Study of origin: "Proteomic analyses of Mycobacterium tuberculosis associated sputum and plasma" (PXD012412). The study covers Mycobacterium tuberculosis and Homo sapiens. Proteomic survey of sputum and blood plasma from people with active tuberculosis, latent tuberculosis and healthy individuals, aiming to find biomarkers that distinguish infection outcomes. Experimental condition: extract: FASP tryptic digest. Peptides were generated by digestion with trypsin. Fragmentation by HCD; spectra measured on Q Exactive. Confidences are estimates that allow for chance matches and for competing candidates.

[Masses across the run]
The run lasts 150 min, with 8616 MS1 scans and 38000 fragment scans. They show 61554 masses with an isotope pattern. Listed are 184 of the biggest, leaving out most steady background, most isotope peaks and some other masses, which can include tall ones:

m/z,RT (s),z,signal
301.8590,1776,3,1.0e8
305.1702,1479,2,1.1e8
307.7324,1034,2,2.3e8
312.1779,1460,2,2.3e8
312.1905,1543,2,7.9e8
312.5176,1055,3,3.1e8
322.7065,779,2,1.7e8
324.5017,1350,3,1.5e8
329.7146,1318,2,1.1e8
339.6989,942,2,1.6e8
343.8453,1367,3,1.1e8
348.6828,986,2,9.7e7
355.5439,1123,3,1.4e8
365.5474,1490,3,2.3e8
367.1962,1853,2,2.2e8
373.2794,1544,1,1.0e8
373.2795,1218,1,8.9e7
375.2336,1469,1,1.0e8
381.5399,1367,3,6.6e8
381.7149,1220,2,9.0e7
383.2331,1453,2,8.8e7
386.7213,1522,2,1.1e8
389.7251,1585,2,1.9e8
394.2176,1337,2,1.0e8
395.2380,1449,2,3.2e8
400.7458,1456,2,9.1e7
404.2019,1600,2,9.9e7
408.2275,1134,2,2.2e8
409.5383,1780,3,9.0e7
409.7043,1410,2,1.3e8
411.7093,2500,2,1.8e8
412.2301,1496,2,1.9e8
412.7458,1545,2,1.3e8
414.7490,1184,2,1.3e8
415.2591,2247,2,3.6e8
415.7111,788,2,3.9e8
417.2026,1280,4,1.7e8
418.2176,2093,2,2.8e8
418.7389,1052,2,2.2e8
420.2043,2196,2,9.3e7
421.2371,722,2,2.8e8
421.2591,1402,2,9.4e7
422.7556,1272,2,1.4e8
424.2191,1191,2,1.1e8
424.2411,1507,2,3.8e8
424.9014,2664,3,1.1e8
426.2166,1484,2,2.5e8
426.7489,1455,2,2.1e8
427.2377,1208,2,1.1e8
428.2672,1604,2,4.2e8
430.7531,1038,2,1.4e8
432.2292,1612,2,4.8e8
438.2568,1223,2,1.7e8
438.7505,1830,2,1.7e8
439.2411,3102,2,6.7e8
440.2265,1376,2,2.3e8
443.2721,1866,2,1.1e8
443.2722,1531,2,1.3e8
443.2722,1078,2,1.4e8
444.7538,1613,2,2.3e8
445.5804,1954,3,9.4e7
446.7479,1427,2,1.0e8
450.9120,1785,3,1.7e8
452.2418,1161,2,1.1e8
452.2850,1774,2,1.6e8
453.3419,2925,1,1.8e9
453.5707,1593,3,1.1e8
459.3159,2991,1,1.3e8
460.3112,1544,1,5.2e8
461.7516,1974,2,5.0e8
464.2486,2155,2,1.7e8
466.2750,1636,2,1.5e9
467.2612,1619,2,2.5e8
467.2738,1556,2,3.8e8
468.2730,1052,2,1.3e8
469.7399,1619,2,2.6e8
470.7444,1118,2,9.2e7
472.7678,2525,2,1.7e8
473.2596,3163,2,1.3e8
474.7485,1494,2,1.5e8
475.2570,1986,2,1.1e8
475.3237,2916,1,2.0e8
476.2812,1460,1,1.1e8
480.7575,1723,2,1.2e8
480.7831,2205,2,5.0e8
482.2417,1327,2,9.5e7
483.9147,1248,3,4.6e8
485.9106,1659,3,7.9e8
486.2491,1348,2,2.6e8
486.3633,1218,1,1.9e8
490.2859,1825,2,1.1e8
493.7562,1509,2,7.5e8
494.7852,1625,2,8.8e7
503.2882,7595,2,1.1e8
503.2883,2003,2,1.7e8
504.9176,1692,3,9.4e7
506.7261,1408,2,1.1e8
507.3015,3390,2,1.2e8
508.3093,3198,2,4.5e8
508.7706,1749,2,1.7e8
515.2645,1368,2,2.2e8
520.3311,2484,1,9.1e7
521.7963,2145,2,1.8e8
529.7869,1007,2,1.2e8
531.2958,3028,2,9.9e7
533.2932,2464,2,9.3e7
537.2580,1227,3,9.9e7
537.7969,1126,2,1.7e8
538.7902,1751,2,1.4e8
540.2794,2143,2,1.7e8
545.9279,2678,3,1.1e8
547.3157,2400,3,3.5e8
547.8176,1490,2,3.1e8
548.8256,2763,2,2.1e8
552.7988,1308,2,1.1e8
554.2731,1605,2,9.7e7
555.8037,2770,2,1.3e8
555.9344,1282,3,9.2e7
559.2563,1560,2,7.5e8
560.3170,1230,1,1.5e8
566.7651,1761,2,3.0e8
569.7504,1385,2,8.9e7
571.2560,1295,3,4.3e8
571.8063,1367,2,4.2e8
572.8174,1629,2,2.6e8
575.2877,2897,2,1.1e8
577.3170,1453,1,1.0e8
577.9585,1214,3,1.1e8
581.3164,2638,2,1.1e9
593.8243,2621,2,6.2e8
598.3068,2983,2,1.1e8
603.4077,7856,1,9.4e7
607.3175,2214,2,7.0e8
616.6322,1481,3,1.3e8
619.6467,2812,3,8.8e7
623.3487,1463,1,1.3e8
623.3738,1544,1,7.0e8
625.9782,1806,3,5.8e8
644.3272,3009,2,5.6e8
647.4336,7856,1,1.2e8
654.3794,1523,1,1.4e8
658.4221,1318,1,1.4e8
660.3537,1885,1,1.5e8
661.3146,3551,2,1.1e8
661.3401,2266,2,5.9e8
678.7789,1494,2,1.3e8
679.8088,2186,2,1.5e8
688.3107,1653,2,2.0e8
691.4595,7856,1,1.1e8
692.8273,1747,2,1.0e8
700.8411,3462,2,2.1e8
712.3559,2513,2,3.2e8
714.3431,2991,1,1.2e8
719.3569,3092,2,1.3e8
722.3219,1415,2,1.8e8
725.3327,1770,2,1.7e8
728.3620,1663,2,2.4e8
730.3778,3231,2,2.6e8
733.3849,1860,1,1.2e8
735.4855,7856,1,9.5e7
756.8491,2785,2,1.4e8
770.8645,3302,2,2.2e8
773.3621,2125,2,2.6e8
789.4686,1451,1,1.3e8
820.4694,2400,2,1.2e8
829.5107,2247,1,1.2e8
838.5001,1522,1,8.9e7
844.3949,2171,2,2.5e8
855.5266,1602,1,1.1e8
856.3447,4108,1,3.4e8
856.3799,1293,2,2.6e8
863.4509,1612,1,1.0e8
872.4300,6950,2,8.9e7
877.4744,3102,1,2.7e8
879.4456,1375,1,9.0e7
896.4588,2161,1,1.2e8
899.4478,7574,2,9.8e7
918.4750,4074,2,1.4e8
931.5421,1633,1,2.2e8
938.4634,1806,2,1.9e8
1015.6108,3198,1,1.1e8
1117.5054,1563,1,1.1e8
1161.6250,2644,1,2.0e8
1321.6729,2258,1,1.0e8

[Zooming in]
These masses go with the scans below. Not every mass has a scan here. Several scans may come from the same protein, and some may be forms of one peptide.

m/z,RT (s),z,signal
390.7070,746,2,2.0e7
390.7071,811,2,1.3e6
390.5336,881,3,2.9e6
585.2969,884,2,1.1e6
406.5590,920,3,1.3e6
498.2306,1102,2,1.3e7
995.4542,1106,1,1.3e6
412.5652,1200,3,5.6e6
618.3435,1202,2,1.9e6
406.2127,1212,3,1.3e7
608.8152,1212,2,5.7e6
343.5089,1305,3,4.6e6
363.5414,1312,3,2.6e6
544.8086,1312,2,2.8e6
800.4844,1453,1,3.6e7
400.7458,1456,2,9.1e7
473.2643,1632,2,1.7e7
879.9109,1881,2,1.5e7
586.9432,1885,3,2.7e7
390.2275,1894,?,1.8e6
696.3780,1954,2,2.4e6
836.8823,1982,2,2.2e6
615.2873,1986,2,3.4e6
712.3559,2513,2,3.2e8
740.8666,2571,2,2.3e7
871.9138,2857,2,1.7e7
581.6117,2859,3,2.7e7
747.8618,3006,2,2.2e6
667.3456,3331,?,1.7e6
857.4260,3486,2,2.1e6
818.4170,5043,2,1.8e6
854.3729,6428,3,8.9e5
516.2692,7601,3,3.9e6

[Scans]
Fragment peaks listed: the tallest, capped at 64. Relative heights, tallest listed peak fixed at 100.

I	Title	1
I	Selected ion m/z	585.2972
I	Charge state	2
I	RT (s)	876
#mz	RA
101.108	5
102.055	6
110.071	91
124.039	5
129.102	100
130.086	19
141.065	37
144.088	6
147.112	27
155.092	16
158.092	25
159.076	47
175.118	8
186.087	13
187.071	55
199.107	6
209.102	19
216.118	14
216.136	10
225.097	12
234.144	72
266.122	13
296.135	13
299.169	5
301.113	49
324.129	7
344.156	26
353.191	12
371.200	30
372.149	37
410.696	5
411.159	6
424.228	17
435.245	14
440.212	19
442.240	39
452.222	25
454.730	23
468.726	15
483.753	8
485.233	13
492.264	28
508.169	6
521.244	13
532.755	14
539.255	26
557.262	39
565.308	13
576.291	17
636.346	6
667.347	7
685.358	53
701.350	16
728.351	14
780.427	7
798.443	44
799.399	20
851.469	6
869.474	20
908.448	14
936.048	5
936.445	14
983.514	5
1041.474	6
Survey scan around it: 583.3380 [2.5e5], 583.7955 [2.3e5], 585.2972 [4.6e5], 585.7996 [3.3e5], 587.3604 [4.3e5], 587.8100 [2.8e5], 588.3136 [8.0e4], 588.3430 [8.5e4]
Ions assigned:
147.112: y1
234.144: y2
371.200: y3
442.240: y4
557.262: y5
685.358: y6
798.443: y7
869.474: y8
435.245: y8^2+
983.514: y9
492.264: y9^2+
187.071: b2
301.113: b3
372.149: b4
485.233: b5
728.351: b7
799.399: b8
936.445: b9
468.726: b9^2+
129.102: y1-H2O
130.086: y1-NH3
216.136: y2-H2O
353.191: y3-H2O
424.228: y4-H2O
539.255: y5-H2O
667.347: y6-H2O
780.427: y7-H2O
851.469: y8-H2O
483.753: y9-NH3^2+
159.076: a2
344.156: a4
908.448: a9
576.291: p-H2O^2+
158.092: internal NA-CO
186.087: internal NA
209.102: internal AH
225.097: internal HS
296.135: internal AHS
299.169: internal NAL
324.129: internal DAH
411.159: internal DAHS
452.222: internal KDAH
101.108: imm K
102.055: imm E
110.071: imm H
Proposed peptides:
1) GENALKDAHSK: near certain
From: Keratin, type II cytoskeletal 4 (KRT4, P19013) (or a close relative), a common contaminant

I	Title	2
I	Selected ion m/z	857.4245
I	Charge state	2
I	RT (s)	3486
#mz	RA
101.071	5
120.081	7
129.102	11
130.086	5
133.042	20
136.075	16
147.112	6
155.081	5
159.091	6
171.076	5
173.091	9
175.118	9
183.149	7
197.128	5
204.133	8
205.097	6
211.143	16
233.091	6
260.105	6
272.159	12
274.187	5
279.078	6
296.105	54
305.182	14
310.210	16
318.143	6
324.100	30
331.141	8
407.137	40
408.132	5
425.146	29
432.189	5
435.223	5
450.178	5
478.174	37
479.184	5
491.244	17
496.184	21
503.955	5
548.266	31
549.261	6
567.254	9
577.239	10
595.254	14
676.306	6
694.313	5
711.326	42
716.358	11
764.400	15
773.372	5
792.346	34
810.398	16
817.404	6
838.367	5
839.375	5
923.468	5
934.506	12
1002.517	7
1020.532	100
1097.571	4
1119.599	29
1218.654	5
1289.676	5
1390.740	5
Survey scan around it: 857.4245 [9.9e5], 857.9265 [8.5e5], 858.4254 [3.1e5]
Ions assigned:
147.112: y1
491.244: y4
548.266: y5
711.326: y6
810.398: y7
923.468: y8
1020.532: y9
1119.599: y10
1218.654: y11
1390.740: y13
324.100: b2
425.146: b3
496.184: b4
595.254: b5
694.313: b6
129.102: y1-H2O
130.086: y1-NH3
1002.517: y9-H2O
407.137: b3-H2O
478.174: b4-H2O
577.239: b5-H2O
676.306: b6-H2O
773.372: b7-H2O
133.042: a1
296.105: a2
567.254: a5
155.081: internal TA-H2O
173.091: internal TA
183.149: internal PL-CO
197.128: internal VP
211.143: internal PL
272.159: internal TAV
310.210: internal VPL
435.223: internal YTAV
136.075: imm Y
Proposed peptides:
1) C(cam)YTAVVPLVYGGE(cam)TK: toss-up
From: Immunoglobulin J chain (JCHAIN, P01591), if the peptide is right

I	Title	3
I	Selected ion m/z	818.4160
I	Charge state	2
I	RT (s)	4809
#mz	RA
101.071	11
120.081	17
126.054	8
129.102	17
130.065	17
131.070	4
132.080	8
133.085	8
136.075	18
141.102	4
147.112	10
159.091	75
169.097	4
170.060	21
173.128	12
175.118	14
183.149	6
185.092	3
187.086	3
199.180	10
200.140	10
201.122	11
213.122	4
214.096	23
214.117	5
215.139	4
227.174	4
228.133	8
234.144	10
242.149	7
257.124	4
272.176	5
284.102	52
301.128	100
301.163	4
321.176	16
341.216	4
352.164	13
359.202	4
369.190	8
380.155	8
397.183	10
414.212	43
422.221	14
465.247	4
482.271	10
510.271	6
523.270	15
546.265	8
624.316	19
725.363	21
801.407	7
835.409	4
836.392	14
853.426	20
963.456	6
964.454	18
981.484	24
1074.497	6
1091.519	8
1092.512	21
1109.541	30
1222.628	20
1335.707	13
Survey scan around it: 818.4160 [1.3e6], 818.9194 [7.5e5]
Ions assigned:
147.112: y1
234.144: y2
321.176: y3
422.221: y4
523.270: y5
624.316: y6
725.363: y7
853.426: y8
981.484: y9
1109.541: y10
1222.628: y11
1335.707: y12
301.128: b2
414.212: b3
129.102: y1-H2O
835.409: y8-H2O
836.392: y8-NH3
964.454: y9-NH3
1091.519: y10-H2O
1092.512: y10-NH3
546.265: y10-H2O^2+
284.102: b2-NH3
397.183: b3-NH3
510.271: b4-NH3
199.180: internal LL-CO
200.140: internal NL-CO
227.174: internal LL
228.133: internal NL
242.149: internal LQ
257.124: internal QQ
341.216: internal NLL
101.071: imm Q
159.091: imm W
Proposed peptides:
1) WNLLQQQTTTTSSK: near certain
From: Keratin, type II cytoskeletal 4 (KRT4, P19013) (or a close relative), a common contaminant

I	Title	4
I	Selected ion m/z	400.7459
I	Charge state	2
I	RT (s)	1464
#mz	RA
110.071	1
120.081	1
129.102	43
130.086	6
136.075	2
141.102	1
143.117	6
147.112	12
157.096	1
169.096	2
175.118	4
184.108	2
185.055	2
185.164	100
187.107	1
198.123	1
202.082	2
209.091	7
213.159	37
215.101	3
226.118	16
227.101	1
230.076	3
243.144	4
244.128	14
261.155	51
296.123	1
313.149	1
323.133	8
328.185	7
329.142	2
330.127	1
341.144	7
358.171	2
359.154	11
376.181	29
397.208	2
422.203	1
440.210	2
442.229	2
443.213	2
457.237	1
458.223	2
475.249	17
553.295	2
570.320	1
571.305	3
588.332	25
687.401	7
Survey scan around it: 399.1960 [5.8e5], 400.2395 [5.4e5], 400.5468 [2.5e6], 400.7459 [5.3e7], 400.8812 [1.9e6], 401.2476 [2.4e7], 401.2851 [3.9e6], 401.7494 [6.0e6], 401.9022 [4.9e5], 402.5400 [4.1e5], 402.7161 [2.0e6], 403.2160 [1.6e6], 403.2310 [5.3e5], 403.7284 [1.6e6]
Ions assigned:
147.112: y1
261.155: y2
376.181: y3
475.249: y4
588.332: y5
687.401: y6
213.159: b2
129.102: y1-H2O
130.086: y1-NH3
243.144: y2-H2O
244.128: y2-NH3
358.171: y3-H2O
359.154: y3-NH3
457.237: y4-H2O
458.223: y4-NH3
570.320: y5-H2O
571.305: y5-NH3
185.164: a2
187.107: internal VD-CO
202.082: internal DN-CO
215.101: internal VD
230.076: internal DN
328.185: internal LVD
329.142: internal VDN
442.229: internal LVDN
Proposed peptides:
1) IVLVDNK: near certain
From: Immunoglobulin J chain (JCHAIN, P01591)

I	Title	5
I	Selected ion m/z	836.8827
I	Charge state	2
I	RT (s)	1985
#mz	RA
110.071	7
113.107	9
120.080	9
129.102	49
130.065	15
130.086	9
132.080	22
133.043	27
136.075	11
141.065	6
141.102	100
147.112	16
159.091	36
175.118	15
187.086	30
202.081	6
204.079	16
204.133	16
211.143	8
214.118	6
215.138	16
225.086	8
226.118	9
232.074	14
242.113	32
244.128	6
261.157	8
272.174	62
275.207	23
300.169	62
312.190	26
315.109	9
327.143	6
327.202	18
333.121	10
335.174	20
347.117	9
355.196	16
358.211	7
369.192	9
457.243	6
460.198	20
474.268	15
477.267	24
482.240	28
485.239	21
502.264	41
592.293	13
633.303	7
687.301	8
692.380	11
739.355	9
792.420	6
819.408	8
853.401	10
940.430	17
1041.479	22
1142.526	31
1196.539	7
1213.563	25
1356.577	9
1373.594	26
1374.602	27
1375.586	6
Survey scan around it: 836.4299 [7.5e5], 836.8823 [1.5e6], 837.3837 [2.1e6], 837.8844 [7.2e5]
Ions assigned:
147.112: y1
275.207: y2
477.267: y4
592.293: y5
739.355: y6
853.401: y7
940.430: y8
1041.479: y9
1142.526: y10
1213.563: y11
1373.594: y12
687.301: y12^2+
300.169: b2
460.198: b3
129.102: y1-H2O
130.086: y1-NH3
1196.539: y11-NH3
1356.577: y12-NH3
272.174: a2
315.109: internal C(cam)AT-H2O
333.121: internal C(cam)AT
120.080: imm F
133.043: imm C(cam)
159.091: imm W
1374.602: y12 13C
Proposed peptides:
1) LWC(cam)ATTSNFDSDKK: near certain
From: Matrix metalloproteinase-9 (MMP9, P14780)

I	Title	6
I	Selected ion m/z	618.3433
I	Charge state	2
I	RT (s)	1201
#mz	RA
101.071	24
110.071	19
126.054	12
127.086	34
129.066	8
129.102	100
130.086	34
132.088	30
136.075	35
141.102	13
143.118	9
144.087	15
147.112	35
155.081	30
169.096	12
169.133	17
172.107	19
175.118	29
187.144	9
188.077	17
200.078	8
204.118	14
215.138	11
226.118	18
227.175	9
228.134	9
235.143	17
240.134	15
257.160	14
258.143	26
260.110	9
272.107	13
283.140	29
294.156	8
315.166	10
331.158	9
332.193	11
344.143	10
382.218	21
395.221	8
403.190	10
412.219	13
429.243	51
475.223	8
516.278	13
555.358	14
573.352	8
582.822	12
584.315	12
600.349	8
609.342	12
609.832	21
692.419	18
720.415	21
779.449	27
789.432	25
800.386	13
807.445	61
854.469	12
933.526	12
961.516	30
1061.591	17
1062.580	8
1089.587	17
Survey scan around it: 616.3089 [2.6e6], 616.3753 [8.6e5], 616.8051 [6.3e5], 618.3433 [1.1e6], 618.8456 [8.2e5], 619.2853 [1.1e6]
Ions assigned:
147.112: y1
332.193: y3
429.243: y4
516.278: y5
854.469: y8
582.822: y11^2+
169.096: b2
226.118: b3
382.218: b4
720.415: b7
807.445: b8
961.516: b10
129.102: y1-H2O
130.086: y1-NH3
257.160: y2-H2O
258.143: y2-NH3
315.166: y3-NH3
412.219: y4-NH3
789.432: b8-H2O
395.221: b8-H2O^2+
141.102: a2
692.419: a7
779.449: a8
933.526: a10
609.342: p-H2O^2+
609.832: p-NH3^2+
283.140: internal PGQ
101.071: imm Q
Proposed peptides:
1) APGRPQLSPGQK: near certain
From: Neutrophil cytosol factor 2 (NCF2, P19878)

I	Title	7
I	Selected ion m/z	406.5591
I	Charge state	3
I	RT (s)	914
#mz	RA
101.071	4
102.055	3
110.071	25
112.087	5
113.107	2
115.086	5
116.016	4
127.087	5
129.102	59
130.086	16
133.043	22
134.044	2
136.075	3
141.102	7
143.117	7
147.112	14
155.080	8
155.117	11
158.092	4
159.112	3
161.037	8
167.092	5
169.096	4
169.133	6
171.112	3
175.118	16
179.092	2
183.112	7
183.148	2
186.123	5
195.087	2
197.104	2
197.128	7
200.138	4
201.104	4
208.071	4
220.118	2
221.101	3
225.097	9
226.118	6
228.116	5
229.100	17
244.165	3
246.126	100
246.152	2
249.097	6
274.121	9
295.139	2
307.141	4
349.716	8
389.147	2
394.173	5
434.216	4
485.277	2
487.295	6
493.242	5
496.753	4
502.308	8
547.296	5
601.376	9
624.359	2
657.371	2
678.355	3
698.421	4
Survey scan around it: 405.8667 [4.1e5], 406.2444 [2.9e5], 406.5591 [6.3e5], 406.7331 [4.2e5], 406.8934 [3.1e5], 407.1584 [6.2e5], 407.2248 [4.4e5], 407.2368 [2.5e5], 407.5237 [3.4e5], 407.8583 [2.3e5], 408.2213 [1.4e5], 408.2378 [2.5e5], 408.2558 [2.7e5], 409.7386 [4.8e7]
Ions assigned:
147.112: y1
307.141: y2
394.173: y3
493.242: y4
678.355: y5
129.102: y1-H2O
130.086: y1-NH3
169.096: b4-NH3^2+
133.043: imm C(cam)
134.044: imm C(cam) 13C
Proposed peptides:
1) KPGASVK(cam)VSC(cam)K: long shot
2) (cam)-KPGASVKVSC(cam)K: long shot
From: Immunoglobulin heavy variable 1-3 (IGHV1-3, A0A0C4DH29) (or a close relative), if the peptide is right

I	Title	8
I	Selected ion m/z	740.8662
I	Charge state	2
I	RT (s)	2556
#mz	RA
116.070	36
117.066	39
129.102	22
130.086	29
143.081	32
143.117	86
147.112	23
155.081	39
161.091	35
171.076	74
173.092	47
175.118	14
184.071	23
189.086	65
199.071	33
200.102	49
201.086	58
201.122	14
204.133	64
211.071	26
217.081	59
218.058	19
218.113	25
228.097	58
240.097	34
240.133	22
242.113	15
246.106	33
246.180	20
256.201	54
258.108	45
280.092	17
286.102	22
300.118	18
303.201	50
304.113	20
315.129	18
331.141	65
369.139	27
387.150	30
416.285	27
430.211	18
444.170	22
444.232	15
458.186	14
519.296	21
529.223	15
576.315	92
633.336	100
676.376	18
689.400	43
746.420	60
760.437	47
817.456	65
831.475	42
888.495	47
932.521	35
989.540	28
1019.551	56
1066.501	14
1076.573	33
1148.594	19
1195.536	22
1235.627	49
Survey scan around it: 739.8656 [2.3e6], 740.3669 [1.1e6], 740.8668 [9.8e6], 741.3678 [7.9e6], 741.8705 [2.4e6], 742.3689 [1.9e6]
Ions assigned: none
Proposed peptides: no peptide assigned

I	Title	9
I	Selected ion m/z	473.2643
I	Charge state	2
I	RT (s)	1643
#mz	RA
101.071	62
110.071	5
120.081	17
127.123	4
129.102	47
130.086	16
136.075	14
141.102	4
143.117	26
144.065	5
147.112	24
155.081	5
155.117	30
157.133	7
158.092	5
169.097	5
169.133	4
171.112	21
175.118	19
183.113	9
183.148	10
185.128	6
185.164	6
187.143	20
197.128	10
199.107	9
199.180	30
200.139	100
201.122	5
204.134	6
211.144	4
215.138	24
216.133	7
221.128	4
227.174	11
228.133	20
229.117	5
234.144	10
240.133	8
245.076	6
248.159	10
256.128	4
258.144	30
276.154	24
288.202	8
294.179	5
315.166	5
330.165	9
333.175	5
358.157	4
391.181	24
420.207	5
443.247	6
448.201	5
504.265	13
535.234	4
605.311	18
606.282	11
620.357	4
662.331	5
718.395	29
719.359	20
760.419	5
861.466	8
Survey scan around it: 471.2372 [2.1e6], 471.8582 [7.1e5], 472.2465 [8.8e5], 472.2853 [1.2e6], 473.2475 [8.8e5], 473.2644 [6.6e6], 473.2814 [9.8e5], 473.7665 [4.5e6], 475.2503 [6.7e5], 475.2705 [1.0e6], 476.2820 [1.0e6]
Ions assigned:
147.112: y1
276.154: y2
391.181: y3
504.265: y4
605.311: y5
718.395: y6
228.133: b2
129.102: y1-H2O
130.086: y1-NH3
258.144: y2-H2O
101.071: a1
200.139: a2
187.143: internal LT-CO
197.128: internal LT-H2O
201.122: internal ID-CO
215.138: internal LT
229.117: internal ID
245.076: internal DE
330.165: internal TID
358.157: internal IDE
443.247: internal LTID
Proposed peptides:
1) (cam)-AVLTIDEK: likely
From: Alpha-1-antitrypsin (SERPINA1, P01009) (or a close relative), if the peptide is right

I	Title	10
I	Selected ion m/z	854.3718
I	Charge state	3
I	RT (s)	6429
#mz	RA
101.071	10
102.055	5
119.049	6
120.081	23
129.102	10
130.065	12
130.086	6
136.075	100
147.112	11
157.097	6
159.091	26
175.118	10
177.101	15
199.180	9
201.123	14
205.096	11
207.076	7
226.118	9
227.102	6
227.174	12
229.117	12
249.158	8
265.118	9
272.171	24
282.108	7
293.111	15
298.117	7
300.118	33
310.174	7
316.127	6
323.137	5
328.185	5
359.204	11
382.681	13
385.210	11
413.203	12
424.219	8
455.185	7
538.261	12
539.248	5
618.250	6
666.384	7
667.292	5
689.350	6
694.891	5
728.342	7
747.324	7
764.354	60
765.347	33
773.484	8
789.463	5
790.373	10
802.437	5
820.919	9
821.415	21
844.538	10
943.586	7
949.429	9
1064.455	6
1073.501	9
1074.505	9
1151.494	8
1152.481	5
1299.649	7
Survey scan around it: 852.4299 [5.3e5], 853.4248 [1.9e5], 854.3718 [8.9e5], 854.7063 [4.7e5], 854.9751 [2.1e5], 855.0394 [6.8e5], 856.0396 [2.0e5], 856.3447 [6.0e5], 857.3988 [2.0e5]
Ions assigned:
147.112: y1
310.174: y2
424.219: y3
538.261: y4
667.292: y5
764.354: y6
382.681: y6^2+
949.429: y8
1064.455: y9
1151.494: y10
205.096: b2
129.102: y1-H2O
130.086: y1-NH3
747.324: y6-NH3
177.101: a2
201.123: internal IS
226.118: internal QP
227.102: internal PE
229.117: internal DI
282.108: internal PSD-H2O
298.117: internal EW-H2O
300.118: internal PSD
316.127: internal EW
413.203: internal PSDI
455.185: internal PENN
618.250: internal PENNY
101.071: imm Q
102.055: imm E
120.081: imm F
136.075: imm Y
159.091: imm W
Proposed peptides:
1) GFYPSDISVEWESN(deam)GQPENNYK: very likely
From: Immunoglobulin heavy constant gamma 2 (IGHG2, P01859)

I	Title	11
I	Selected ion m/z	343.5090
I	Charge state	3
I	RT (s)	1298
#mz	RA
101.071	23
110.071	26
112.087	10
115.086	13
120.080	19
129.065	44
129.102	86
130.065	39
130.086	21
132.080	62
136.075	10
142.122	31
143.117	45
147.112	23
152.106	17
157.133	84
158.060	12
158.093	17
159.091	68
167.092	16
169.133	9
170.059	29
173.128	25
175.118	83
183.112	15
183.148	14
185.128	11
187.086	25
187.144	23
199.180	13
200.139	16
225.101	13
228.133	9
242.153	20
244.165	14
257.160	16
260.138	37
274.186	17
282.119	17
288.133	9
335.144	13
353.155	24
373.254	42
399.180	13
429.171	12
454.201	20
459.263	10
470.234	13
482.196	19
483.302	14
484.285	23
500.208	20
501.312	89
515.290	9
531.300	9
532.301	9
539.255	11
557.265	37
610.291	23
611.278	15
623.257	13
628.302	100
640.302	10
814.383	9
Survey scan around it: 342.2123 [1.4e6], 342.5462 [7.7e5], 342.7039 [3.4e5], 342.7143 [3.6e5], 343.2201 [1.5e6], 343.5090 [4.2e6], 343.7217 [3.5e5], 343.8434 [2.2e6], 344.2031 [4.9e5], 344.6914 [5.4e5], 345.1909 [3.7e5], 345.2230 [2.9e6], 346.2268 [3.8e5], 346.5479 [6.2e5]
Ions assigned:
147.112: y1
470.234: y3
557.265: y4
628.302: y5
814.383: y6
129.102: y1-H2O
130.086: y1-NH3
539.255: y4-H2O
610.291: y5-H2O
611.278: y5-NH3
399.180: y6-NH3^2+
187.144: a2
335.144: internal ASH(cam)-H2O
353.155: internal ASH(cam)
482.196: internal ASH(cam)E
110.071: imm H
159.091: imm W
Proposed peptides:
1) LTWASH(cam)EK: toss-up
2) LTWASHE(cam)K: long shot
From: Protein S100-A9 (S100A9, P06702), if the peptide is right

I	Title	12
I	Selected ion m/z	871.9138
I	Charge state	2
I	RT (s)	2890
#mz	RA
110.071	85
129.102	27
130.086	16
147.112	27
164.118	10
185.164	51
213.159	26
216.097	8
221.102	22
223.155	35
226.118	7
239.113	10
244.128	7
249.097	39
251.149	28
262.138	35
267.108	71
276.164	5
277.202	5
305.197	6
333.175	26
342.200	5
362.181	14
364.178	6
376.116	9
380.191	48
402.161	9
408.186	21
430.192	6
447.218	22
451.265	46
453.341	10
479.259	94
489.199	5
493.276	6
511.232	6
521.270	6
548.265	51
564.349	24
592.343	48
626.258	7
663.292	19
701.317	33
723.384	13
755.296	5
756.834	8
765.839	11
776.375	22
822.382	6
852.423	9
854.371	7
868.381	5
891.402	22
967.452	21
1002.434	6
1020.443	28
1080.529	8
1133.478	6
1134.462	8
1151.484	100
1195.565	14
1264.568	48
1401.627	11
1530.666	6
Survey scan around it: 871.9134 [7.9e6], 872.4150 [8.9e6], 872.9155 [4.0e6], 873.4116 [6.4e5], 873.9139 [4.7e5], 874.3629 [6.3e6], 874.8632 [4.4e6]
Ions assigned:
147.112: y1
262.138: y2
333.175: y3
447.218: y4
548.265: y5
663.292: y6
776.375: y7
891.402: y8
1020.443: y9
1151.484: y10
1264.568: y11
1401.627: y12
701.317: y12^2+
1530.666: y13
765.839: y13^2+
822.382: y14^2+
213.159: b2
342.200: b3
479.259: b4
592.343: b5
723.384: b6
852.423: b7
967.452: b8
1080.529: b9
1195.565: b10
129.102: y1-H2O
130.086: y1-NH3
244.128: y2-H2O
430.192: y4-NH3
1002.434: y9-H2O
1133.478: y10-H2O
1134.462: y10-NH3
756.834: y13-H2O^2+
185.164: a2
451.265: a4
564.349: a5
216.097: internal TN
223.155: internal HI-CO
239.113: internal EH-CO
249.097: internal EH-H2O
251.149: internal HI
267.108: internal EH
362.181: internal IEH-H2O
376.116: internal MED
380.191: internal IEH
402.161: internal DTNA
489.199: internal IMED
493.276: internal IEHI
511.232: internal EHIM
110.071: imm H
Proposed peptides:
1) VIEHIMEDLDTNADK: near certain
From: Protein S100-A9 (S100A9, P06702)

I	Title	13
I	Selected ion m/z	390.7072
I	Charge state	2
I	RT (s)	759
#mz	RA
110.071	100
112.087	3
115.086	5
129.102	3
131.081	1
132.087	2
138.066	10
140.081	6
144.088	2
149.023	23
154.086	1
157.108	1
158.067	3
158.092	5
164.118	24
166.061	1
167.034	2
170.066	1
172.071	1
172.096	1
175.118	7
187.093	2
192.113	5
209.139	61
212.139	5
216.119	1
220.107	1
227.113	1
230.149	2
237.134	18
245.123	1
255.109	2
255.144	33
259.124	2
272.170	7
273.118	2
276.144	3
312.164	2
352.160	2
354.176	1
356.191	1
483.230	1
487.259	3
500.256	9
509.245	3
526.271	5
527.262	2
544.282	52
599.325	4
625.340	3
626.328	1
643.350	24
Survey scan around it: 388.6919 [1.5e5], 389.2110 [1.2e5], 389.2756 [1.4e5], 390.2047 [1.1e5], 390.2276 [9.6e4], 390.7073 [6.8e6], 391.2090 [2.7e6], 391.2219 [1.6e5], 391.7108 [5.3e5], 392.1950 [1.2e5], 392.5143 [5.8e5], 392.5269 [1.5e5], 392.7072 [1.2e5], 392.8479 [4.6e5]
Ions assigned:
175.118: y1
272.170: y2
544.282: y5
643.350: y6
237.134: b2
509.245: b5
157.108: y1-H2O
158.092: y1-NH3
255.144: y2-NH3
526.271: y5-H2O
625.340: y6-H2O
626.328: y6-NH3
209.139: a2
255.109: internal SNA-H2O
273.118: internal SNA
110.071: imm H
112.087: imm R-NH3
Proposed peptides:
1) HVSNAPR: near certain
From: Uncharacterized protein (ERS007657_03432, A0A654U4K6, Mycobacterium tuberculosis)

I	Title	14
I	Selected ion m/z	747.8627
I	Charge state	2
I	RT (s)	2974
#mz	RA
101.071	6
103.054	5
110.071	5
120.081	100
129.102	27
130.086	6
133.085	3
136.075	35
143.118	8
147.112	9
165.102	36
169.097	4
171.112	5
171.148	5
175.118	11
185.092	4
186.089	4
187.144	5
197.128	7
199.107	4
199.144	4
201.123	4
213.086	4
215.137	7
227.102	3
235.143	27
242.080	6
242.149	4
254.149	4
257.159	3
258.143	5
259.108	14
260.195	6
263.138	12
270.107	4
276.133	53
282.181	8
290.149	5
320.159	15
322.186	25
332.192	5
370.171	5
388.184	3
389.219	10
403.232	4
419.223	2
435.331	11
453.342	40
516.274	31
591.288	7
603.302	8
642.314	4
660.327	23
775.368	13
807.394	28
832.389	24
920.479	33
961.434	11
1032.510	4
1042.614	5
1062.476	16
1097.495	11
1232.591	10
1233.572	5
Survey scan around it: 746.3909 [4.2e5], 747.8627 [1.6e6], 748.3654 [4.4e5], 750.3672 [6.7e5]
Ions assigned:
175.118: y1
322.186: y2
591.288: y5
775.368: y7
388.184: y7^2+
832.389: y8
961.434: y9
1062.476: y10
1232.591: y12
263.138: b2
320.159: b3
516.274: b5-H2O
235.143: a2
143.118: internal GL-CO
171.112: internal GL
185.092: internal PS
187.144: internal LT-CO
197.128: internal LT-H2O
215.137: internal LT
270.107: internal PGD
120.081: imm F
136.075: imm Y
Proposed peptides:
1) YVGLTEGPSPGDFR: near certain
From: Pulmonary surfactant-associated protein A1 (SFTPA1, Q8IWL2) (or a close relative)

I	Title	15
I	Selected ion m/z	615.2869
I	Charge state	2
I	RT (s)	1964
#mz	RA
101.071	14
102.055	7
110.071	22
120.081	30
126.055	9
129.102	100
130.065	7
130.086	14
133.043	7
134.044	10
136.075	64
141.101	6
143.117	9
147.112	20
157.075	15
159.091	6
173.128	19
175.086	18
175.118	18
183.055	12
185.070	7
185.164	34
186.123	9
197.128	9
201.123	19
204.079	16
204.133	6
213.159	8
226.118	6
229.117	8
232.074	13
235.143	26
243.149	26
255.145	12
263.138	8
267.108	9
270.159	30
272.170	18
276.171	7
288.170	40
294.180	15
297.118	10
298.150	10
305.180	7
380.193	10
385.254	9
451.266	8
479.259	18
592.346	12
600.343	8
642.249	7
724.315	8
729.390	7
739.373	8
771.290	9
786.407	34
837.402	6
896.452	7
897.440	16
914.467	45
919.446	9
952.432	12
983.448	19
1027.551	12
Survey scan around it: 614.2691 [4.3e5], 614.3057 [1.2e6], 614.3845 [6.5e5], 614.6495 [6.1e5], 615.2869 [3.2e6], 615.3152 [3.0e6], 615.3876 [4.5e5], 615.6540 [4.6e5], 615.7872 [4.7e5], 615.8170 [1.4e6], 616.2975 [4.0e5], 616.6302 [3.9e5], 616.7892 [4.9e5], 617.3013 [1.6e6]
Against scan 12, the neutral mass is about 513.25 Da lighter. Recurring here: that scan's b2, b4 and b5.
Ions assigned:
134.044: y1
213.159: b2
479.259: b4
592.346: b5
739.373: b6
983.448: b8
229.117: y2-H2O
919.446: b8-CH4SO
185.164: a2
451.266: a4
102.055: imm E
110.071: imm H
Proposed peptides:
1) VIEHIM(ox)EDLD: very likely
From: Protein S100-A9 (S100A9, P06702)

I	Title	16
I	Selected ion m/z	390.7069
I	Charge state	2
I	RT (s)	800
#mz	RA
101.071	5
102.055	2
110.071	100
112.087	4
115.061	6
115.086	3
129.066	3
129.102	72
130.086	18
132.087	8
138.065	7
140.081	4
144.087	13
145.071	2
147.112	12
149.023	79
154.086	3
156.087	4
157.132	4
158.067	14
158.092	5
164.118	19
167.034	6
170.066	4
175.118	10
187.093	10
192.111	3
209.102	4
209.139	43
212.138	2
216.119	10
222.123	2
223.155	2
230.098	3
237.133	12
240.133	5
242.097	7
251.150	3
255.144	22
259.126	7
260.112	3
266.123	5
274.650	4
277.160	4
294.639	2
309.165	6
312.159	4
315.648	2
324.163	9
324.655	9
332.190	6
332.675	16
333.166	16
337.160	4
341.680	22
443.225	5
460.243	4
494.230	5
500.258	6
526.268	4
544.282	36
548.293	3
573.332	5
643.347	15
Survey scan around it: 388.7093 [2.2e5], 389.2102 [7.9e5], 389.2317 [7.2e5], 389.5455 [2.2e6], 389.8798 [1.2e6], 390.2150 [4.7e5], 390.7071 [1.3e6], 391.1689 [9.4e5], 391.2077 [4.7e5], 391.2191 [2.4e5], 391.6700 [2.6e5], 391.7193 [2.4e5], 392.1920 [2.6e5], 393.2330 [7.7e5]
The same precursor as scan 13. Recurring here: that scan's b2, y1, y5 and y6.
Ions assigned:
175.118: y1
544.282: y5
643.347: y6
237.133: b2
324.163: b3
158.092: y1-NH3
255.144: y2-NH3
526.268: y5-H2O
209.139: a2
110.071: imm H
112.087: imm R-NH3
Proposed peptides:
1) HVSNAPR: near certain
From: Uncharacterized protein (ERS007657_03432, A0A654U4K6, Mycobacterium tuberculosis)

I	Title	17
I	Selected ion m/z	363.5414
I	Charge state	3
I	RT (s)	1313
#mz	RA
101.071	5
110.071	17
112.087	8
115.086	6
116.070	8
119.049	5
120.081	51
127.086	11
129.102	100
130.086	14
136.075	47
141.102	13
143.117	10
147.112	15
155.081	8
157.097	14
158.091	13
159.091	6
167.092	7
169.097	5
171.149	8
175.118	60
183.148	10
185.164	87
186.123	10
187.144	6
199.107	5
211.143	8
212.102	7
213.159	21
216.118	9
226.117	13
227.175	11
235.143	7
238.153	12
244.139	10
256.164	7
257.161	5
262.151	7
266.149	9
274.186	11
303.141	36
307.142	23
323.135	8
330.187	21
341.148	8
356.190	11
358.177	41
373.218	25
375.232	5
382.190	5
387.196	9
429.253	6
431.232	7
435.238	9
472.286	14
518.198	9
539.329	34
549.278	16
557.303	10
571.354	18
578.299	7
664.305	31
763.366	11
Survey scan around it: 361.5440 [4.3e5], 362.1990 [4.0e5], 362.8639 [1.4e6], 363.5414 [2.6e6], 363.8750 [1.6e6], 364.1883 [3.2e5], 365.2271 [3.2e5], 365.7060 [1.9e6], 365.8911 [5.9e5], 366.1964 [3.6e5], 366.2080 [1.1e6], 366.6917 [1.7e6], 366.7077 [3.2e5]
Against scan 4, this peptide measures about 288.13 Da heavier. The peaks in common include that scan's b2 and y1. Moved by the same mass: scan 4's y2 to 549.278 (y4 here), y3 to 664.305 (y5 here), y4 to 763.366 (y6 here).
Ions assigned:
147.112: y1
307.142: y2
435.238: y3
549.278: y4
664.305: y5
763.366: y6
382.190: y6^2+
213.159: b2
129.102: y1-H2O
130.086: y1-NH3
185.164: a2
518.198: internal DNKC(cam)
Proposed peptides:
1) IVLVDNKC(cam)K: near certain
From: Immunoglobulin J chain (JCHAIN, P01591)

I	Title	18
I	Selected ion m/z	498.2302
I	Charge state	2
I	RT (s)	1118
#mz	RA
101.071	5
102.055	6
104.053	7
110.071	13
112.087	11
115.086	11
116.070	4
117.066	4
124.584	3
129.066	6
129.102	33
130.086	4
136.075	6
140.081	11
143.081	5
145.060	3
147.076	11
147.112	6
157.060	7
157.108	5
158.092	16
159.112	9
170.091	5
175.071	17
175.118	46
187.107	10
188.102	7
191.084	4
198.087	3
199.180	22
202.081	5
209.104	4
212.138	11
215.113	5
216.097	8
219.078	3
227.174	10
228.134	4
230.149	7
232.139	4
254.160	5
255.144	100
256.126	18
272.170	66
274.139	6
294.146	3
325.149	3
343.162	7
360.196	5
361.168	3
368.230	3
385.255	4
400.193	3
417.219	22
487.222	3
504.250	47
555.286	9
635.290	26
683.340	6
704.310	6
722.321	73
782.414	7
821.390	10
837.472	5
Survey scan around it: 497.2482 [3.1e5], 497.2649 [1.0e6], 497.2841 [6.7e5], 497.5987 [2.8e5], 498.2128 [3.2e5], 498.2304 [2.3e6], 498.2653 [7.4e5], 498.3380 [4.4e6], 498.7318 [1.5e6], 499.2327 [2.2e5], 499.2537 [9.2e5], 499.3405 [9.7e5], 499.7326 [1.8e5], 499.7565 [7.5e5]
Ions assigned:
175.118: y1
232.139: y2
360.196: y4
417.219: y5
504.250: y6
635.290: y7
722.321: y8
821.390: y9
175.071: b2
274.139: b3
361.168: b4
157.108: y1-H2O
158.092: y1-NH3
215.113: y2-NH3
400.193: y5-NH3
487.222: y6-NH3
704.310: y8-H2O
157.060: b2-H2O
256.126: b3-H2O
343.162: b4-H2O
147.076: a2
101.071: internal GA-CO
117.066: internal SG-CO
129.066: internal GA
145.060: internal SG
159.112: internal SV-CO
187.107: internal SV
191.084: internal SM-CO
202.081: internal SGG
219.078: internal SM
104.053: imm M
112.087: imm R-NH3
Proposed peptides:
1) SSVSMSGGAGR: near certain
From: Keratin, type II cytoskeletal 4 (KRT4, P19013) (or a close relative), a common contaminant

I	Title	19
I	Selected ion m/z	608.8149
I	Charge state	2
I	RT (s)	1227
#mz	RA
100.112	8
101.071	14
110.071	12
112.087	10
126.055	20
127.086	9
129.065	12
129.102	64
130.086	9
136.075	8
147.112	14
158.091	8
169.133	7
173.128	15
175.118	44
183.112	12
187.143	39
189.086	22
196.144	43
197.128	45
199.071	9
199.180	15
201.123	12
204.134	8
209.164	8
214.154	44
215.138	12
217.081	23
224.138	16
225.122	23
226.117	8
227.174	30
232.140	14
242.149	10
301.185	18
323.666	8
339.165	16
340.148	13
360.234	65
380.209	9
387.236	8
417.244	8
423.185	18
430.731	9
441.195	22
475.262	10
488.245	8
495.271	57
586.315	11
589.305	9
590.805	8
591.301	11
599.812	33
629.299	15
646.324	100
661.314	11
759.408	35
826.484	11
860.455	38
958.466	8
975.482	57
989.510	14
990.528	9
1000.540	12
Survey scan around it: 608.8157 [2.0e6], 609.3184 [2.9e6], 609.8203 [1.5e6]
Ions assigned:
175.118: y1
232.140: y2
360.234: y3
475.262: y4
589.305: y5
646.324: y6
323.666: y6^2+
759.408: y7
380.209: y7^2+
860.455: y8
430.731: y8^2+
975.482: y9
488.245: y9^2+
242.149: b2
158.091: y1-NH3
629.299: y6-NH3
224.138: b2-H2O
225.122: b2-NH3
339.165: b3-H2O
340.148: b3-NH3
441.195: b4-NH3
101.071: a1
214.154: a2
599.812: p-H2O^2+
187.143: internal TL-CO
189.086: internal DT-CO
197.128: internal TL-H2O
199.071: internal DT-H2O
215.138: internal TL
217.081: internal DT
112.087: imm R-NH3
Proposed peptides:
1) QLDTLGNDKGR: near certain
From: Keratin, type II cytoskeletal 4 (KRT4, P19013) (or a close relative), a common contaminant

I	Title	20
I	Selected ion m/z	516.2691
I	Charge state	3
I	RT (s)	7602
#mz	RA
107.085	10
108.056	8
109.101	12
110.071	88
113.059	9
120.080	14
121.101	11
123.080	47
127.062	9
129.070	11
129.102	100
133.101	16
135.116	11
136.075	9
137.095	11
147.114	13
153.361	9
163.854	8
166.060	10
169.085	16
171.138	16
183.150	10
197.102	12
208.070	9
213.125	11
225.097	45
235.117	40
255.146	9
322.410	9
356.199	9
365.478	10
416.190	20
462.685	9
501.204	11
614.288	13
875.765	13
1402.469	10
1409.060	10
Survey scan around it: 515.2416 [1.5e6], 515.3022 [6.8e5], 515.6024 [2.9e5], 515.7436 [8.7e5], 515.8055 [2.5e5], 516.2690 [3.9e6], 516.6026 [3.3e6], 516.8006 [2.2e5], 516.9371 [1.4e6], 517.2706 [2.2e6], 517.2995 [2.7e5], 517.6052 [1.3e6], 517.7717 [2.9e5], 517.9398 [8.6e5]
Ions assigned: none
Proposed peptides: unidentified

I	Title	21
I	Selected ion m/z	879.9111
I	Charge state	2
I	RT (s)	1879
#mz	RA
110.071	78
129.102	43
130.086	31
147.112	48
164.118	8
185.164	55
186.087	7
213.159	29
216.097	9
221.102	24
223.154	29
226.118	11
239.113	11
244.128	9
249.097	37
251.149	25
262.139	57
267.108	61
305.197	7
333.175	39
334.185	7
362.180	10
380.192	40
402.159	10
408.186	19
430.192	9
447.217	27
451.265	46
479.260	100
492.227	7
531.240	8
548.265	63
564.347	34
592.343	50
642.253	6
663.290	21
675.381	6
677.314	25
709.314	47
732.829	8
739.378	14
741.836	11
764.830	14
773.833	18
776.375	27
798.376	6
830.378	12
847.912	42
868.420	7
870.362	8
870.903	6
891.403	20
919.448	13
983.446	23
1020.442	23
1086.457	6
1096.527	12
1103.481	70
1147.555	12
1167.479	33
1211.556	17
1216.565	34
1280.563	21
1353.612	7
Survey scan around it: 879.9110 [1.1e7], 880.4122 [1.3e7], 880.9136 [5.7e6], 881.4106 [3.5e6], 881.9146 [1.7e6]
Compared with scan 12, the neutral mass is about 15.99 Da heavier. The peaks in common include that scan's y2, y3, y4, y5, y6, y7, y8 and y9. Moved by the same mass: scan 12's b6 to 739.378, b7 to 868.420, b8 to 983.446, b9 to 1096.527, b10 to 1211.556.
Ions assigned:
147.112: y1
262.139: y2
333.175: y3
447.217: y4
548.265: y5
663.290: y6
776.375: y7
891.403: y8
1020.442: y9
1167.479: y10
1280.563: y11
709.314: y12^2+
773.833: y13^2+
830.378: y14^2+
213.159: b2
479.260: b4
592.343: b5
739.378: b6
868.420: b7
983.446: b8
492.227: b8^2+
1096.527: b9
1211.556: b10
129.102: y1-H2O
130.086: y1-NH3
244.128: y2-H2O
430.192: y4-NH3
531.240: y5-NH3
1103.481: y10-CH4SO
1216.565: y11-CH4SO
677.314: y12-CH4SO^2+
741.836: y13-CH4SO^2+
764.830: y13-H2O^2+
798.376: y14-CH4SO^2+
675.381: b6-CH4SO
919.448: b8-CH4SO
1147.555: b10-CH4SO
185.164: a2
451.265: a4
564.347: a5
847.912: p-CH4SO^2+
870.903: p-H2O^2+
186.087: internal NA
216.097: internal TN
223.154: internal HI-CO
239.113: internal EH-CO
249.097: internal EH-H2O
251.149: internal HI
267.108: internal EH
362.180: internal IEH-H2O
380.192: internal IEH
402.159: internal DTNA
110.071: imm H
Proposed peptides:
1) VIEHIM(ox)EDLDTNADK: near certain
From: Protein S100-A9 (S100A9, P06702)

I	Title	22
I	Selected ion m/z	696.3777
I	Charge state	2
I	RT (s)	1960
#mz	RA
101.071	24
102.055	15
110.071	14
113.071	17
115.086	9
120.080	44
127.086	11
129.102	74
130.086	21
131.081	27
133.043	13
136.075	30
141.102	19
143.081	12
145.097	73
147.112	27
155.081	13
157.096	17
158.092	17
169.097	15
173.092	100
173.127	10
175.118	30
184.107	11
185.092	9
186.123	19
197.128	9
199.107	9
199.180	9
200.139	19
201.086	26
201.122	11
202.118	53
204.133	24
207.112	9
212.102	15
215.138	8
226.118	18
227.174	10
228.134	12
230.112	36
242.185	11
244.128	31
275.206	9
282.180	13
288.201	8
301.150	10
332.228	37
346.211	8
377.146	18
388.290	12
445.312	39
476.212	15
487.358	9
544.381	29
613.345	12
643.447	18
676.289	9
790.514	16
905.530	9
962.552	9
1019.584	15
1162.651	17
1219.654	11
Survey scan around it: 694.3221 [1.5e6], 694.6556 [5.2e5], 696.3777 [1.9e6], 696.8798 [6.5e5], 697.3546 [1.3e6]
Ions assigned:
147.112: y1
332.228: y2
445.312: y3
544.381: y4
643.447: y5
790.514: y6
1019.584: y8
1219.654: y10
173.092: b2
244.128: b3
129.102: y1-H2O
130.086: y1-NH3
155.081: b2-H2O
226.118: b3-H2O
145.097: a2
346.211: internal FVV
377.146: internal NDF
476.212: internal NDFV
102.055: imm E
120.080: imm F
Proposed peptides:
1) TAAENDFVVLK(cam)K: likely
From: Keratin, type II cytoskeletal 4 (KRT4, P19013) (or a close relative), a common contaminant, if the peptide is right

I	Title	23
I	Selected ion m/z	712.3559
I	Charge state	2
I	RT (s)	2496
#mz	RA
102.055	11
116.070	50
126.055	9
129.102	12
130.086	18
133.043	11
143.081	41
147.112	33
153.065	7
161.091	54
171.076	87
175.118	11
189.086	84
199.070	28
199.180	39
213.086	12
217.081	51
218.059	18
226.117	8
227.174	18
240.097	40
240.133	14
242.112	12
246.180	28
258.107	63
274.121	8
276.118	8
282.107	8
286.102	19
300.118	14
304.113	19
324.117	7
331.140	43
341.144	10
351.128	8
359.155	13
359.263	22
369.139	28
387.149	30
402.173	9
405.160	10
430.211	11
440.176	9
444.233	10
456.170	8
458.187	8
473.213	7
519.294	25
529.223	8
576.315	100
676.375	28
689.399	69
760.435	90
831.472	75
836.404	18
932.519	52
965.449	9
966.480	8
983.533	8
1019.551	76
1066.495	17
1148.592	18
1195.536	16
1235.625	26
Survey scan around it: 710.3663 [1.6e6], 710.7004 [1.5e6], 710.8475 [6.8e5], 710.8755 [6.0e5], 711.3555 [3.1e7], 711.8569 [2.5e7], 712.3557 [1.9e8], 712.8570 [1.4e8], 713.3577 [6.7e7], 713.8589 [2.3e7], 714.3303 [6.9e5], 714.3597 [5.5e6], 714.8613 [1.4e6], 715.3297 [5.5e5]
Ions assigned:
147.112: y1
246.180: y2
359.263: y3
519.294: y4
576.315: y5
689.399: y6
760.435: y7
831.472: y8
932.519: y9
1019.551: y10
1148.592: y11
1235.625: y12
189.086: b2
276.118: b3
405.160: b4
129.102: y1-H2O
130.086: y1-NH3
171.076: b2-H2O
258.107: b3-H2O
387.149: b4-H2O
161.091: a2
143.081: internal AA
199.070: internal SE-H2O
217.081: internal SE
218.059: internal GC(cam)
274.121: internal C(cam)L
286.102: internal SES-H2O
304.113: internal SES
331.140: internal LGC(cam)
430.211: internal GC(cam)LV
102.055: imm E
133.043: imm C(cam)
Proposed peptides:
1) STSESTAALGC(cam)LVK: near certain
From: Immunoglobulin heavy constant gamma 2 (IGHG2, P01859) (or a close relative)

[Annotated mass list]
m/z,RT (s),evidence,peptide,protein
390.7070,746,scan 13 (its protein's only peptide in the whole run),HVSNAPR,Uncharacterized protein (A0A654U4K6) (rests on one peptide)
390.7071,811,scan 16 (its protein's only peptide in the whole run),HVSNAPR,Uncharacterized protein (A0A654U4K6) (rests on one peptide)
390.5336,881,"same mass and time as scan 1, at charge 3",GENALKDAHSK,"KRT4 (or a close relative), a contaminant"
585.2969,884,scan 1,GENALKDAHSK,"KRT4 (or a close relative), a contaminant"
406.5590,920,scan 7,KPGASVK(cam)VSC(cam)K (only a guess),"IGHV1-3 (or a close relative), if the peptide is right"
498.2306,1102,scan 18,SSVSMSGGAGR,"KRT4 (or a close relative), a contaminant"
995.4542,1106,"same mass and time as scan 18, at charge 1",SSVSMSGGAGR,"KRT4 (or a close relative), a contaminant"
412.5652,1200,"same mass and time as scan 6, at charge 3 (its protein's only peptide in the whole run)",APGRPQLSPGQK,NCF2 (rests on one peptide)
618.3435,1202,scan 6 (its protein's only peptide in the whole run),APGRPQLSPGQK,NCF2 (rests on one peptide)
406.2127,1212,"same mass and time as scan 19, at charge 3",QLDTLGNDKGR,"KRT4 (or a close relative), a contaminant"
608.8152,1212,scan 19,QLDTLGNDKGR,"KRT4 (or a close relative), a contaminant"
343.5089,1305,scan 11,LTWASH(cam)EK (uncertain),"S100A9, if the peptide is right"
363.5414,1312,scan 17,IVLVDNKC(cam)K,JCHAIN
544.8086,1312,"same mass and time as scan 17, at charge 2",IVLVDNKC(cam)K,JCHAIN
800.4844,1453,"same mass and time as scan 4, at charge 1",IVLVDNK,JCHAIN
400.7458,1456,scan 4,IVLVDNK,JCHAIN
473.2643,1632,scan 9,(cam)-AVLTIDEK (uncertain),"SERPINA1 (or a close relative), if the peptide is right"
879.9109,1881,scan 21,VIEHIM(ox)EDLDTNADK,S100A9
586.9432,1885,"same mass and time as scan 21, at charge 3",VIEHIM(ox)EDLDTNADK,S100A9
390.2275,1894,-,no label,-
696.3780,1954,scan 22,TAAENDFVVLK(cam)K (uncertain),"KRT4 (or a close relative), a contaminant, if the peptide is right"
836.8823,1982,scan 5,LWC(cam)ATTSNFDSDKK,MMP9
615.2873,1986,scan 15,VIEHIM(ox)EDLD,S100A9
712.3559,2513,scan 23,STSESTAALGC(cam)LVK,IGHG2 (or a close relative)
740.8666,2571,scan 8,no label,-
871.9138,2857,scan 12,VIEHIMEDLDTNADK,S100A9
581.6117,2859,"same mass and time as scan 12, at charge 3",VIEHIMEDLDTNADK,S100A9
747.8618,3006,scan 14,YVGLTEGPSPGDFR,SFTPA1 (or a close relative)
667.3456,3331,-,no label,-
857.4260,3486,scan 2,C(cam)YTAVVPLVYGGE(cam)TK (only a guess),"JCHAIN, if the peptide is right"
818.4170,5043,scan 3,WNLLQQQTTTTSSK,"KRT4 (or a close relative), a contaminant"
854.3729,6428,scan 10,GFYPSDISVEWESN(deam)GQPENNYK,IGHG2
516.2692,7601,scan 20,no label,-

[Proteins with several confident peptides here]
- Scans 1, 3, 18 and 19: 4 peptides of Keratin, type II cytoskeletal 4 (KRT4, P19013), a common contaminant. These scans cover residues 31-41, 169-182, 198-208 and 390-400 of its 520 residues. Scan 22 may belong here too.
- Scans 4 and 17: 2 peptides of Immunoglobulin J chain (JCHAIN, P01591). These scans cover residues 28-36 of its 159 residues. Scan 2 may belong here too.
- Scans 10 and 23: 2 peptides of Immunoglobulin heavy constant gamma 2 (IGHG2, P01859). These scans cover residues 17-30 and 250-271 of its 395 residues. 1 of the peptides could also come from a close relative.
- Scans 12, 15 and 21: 2 peptides of Protein S100-A9 (S100A9, P06702). These scans cover residues 58-72 of its 114 residues. Scan 11 may belong here too.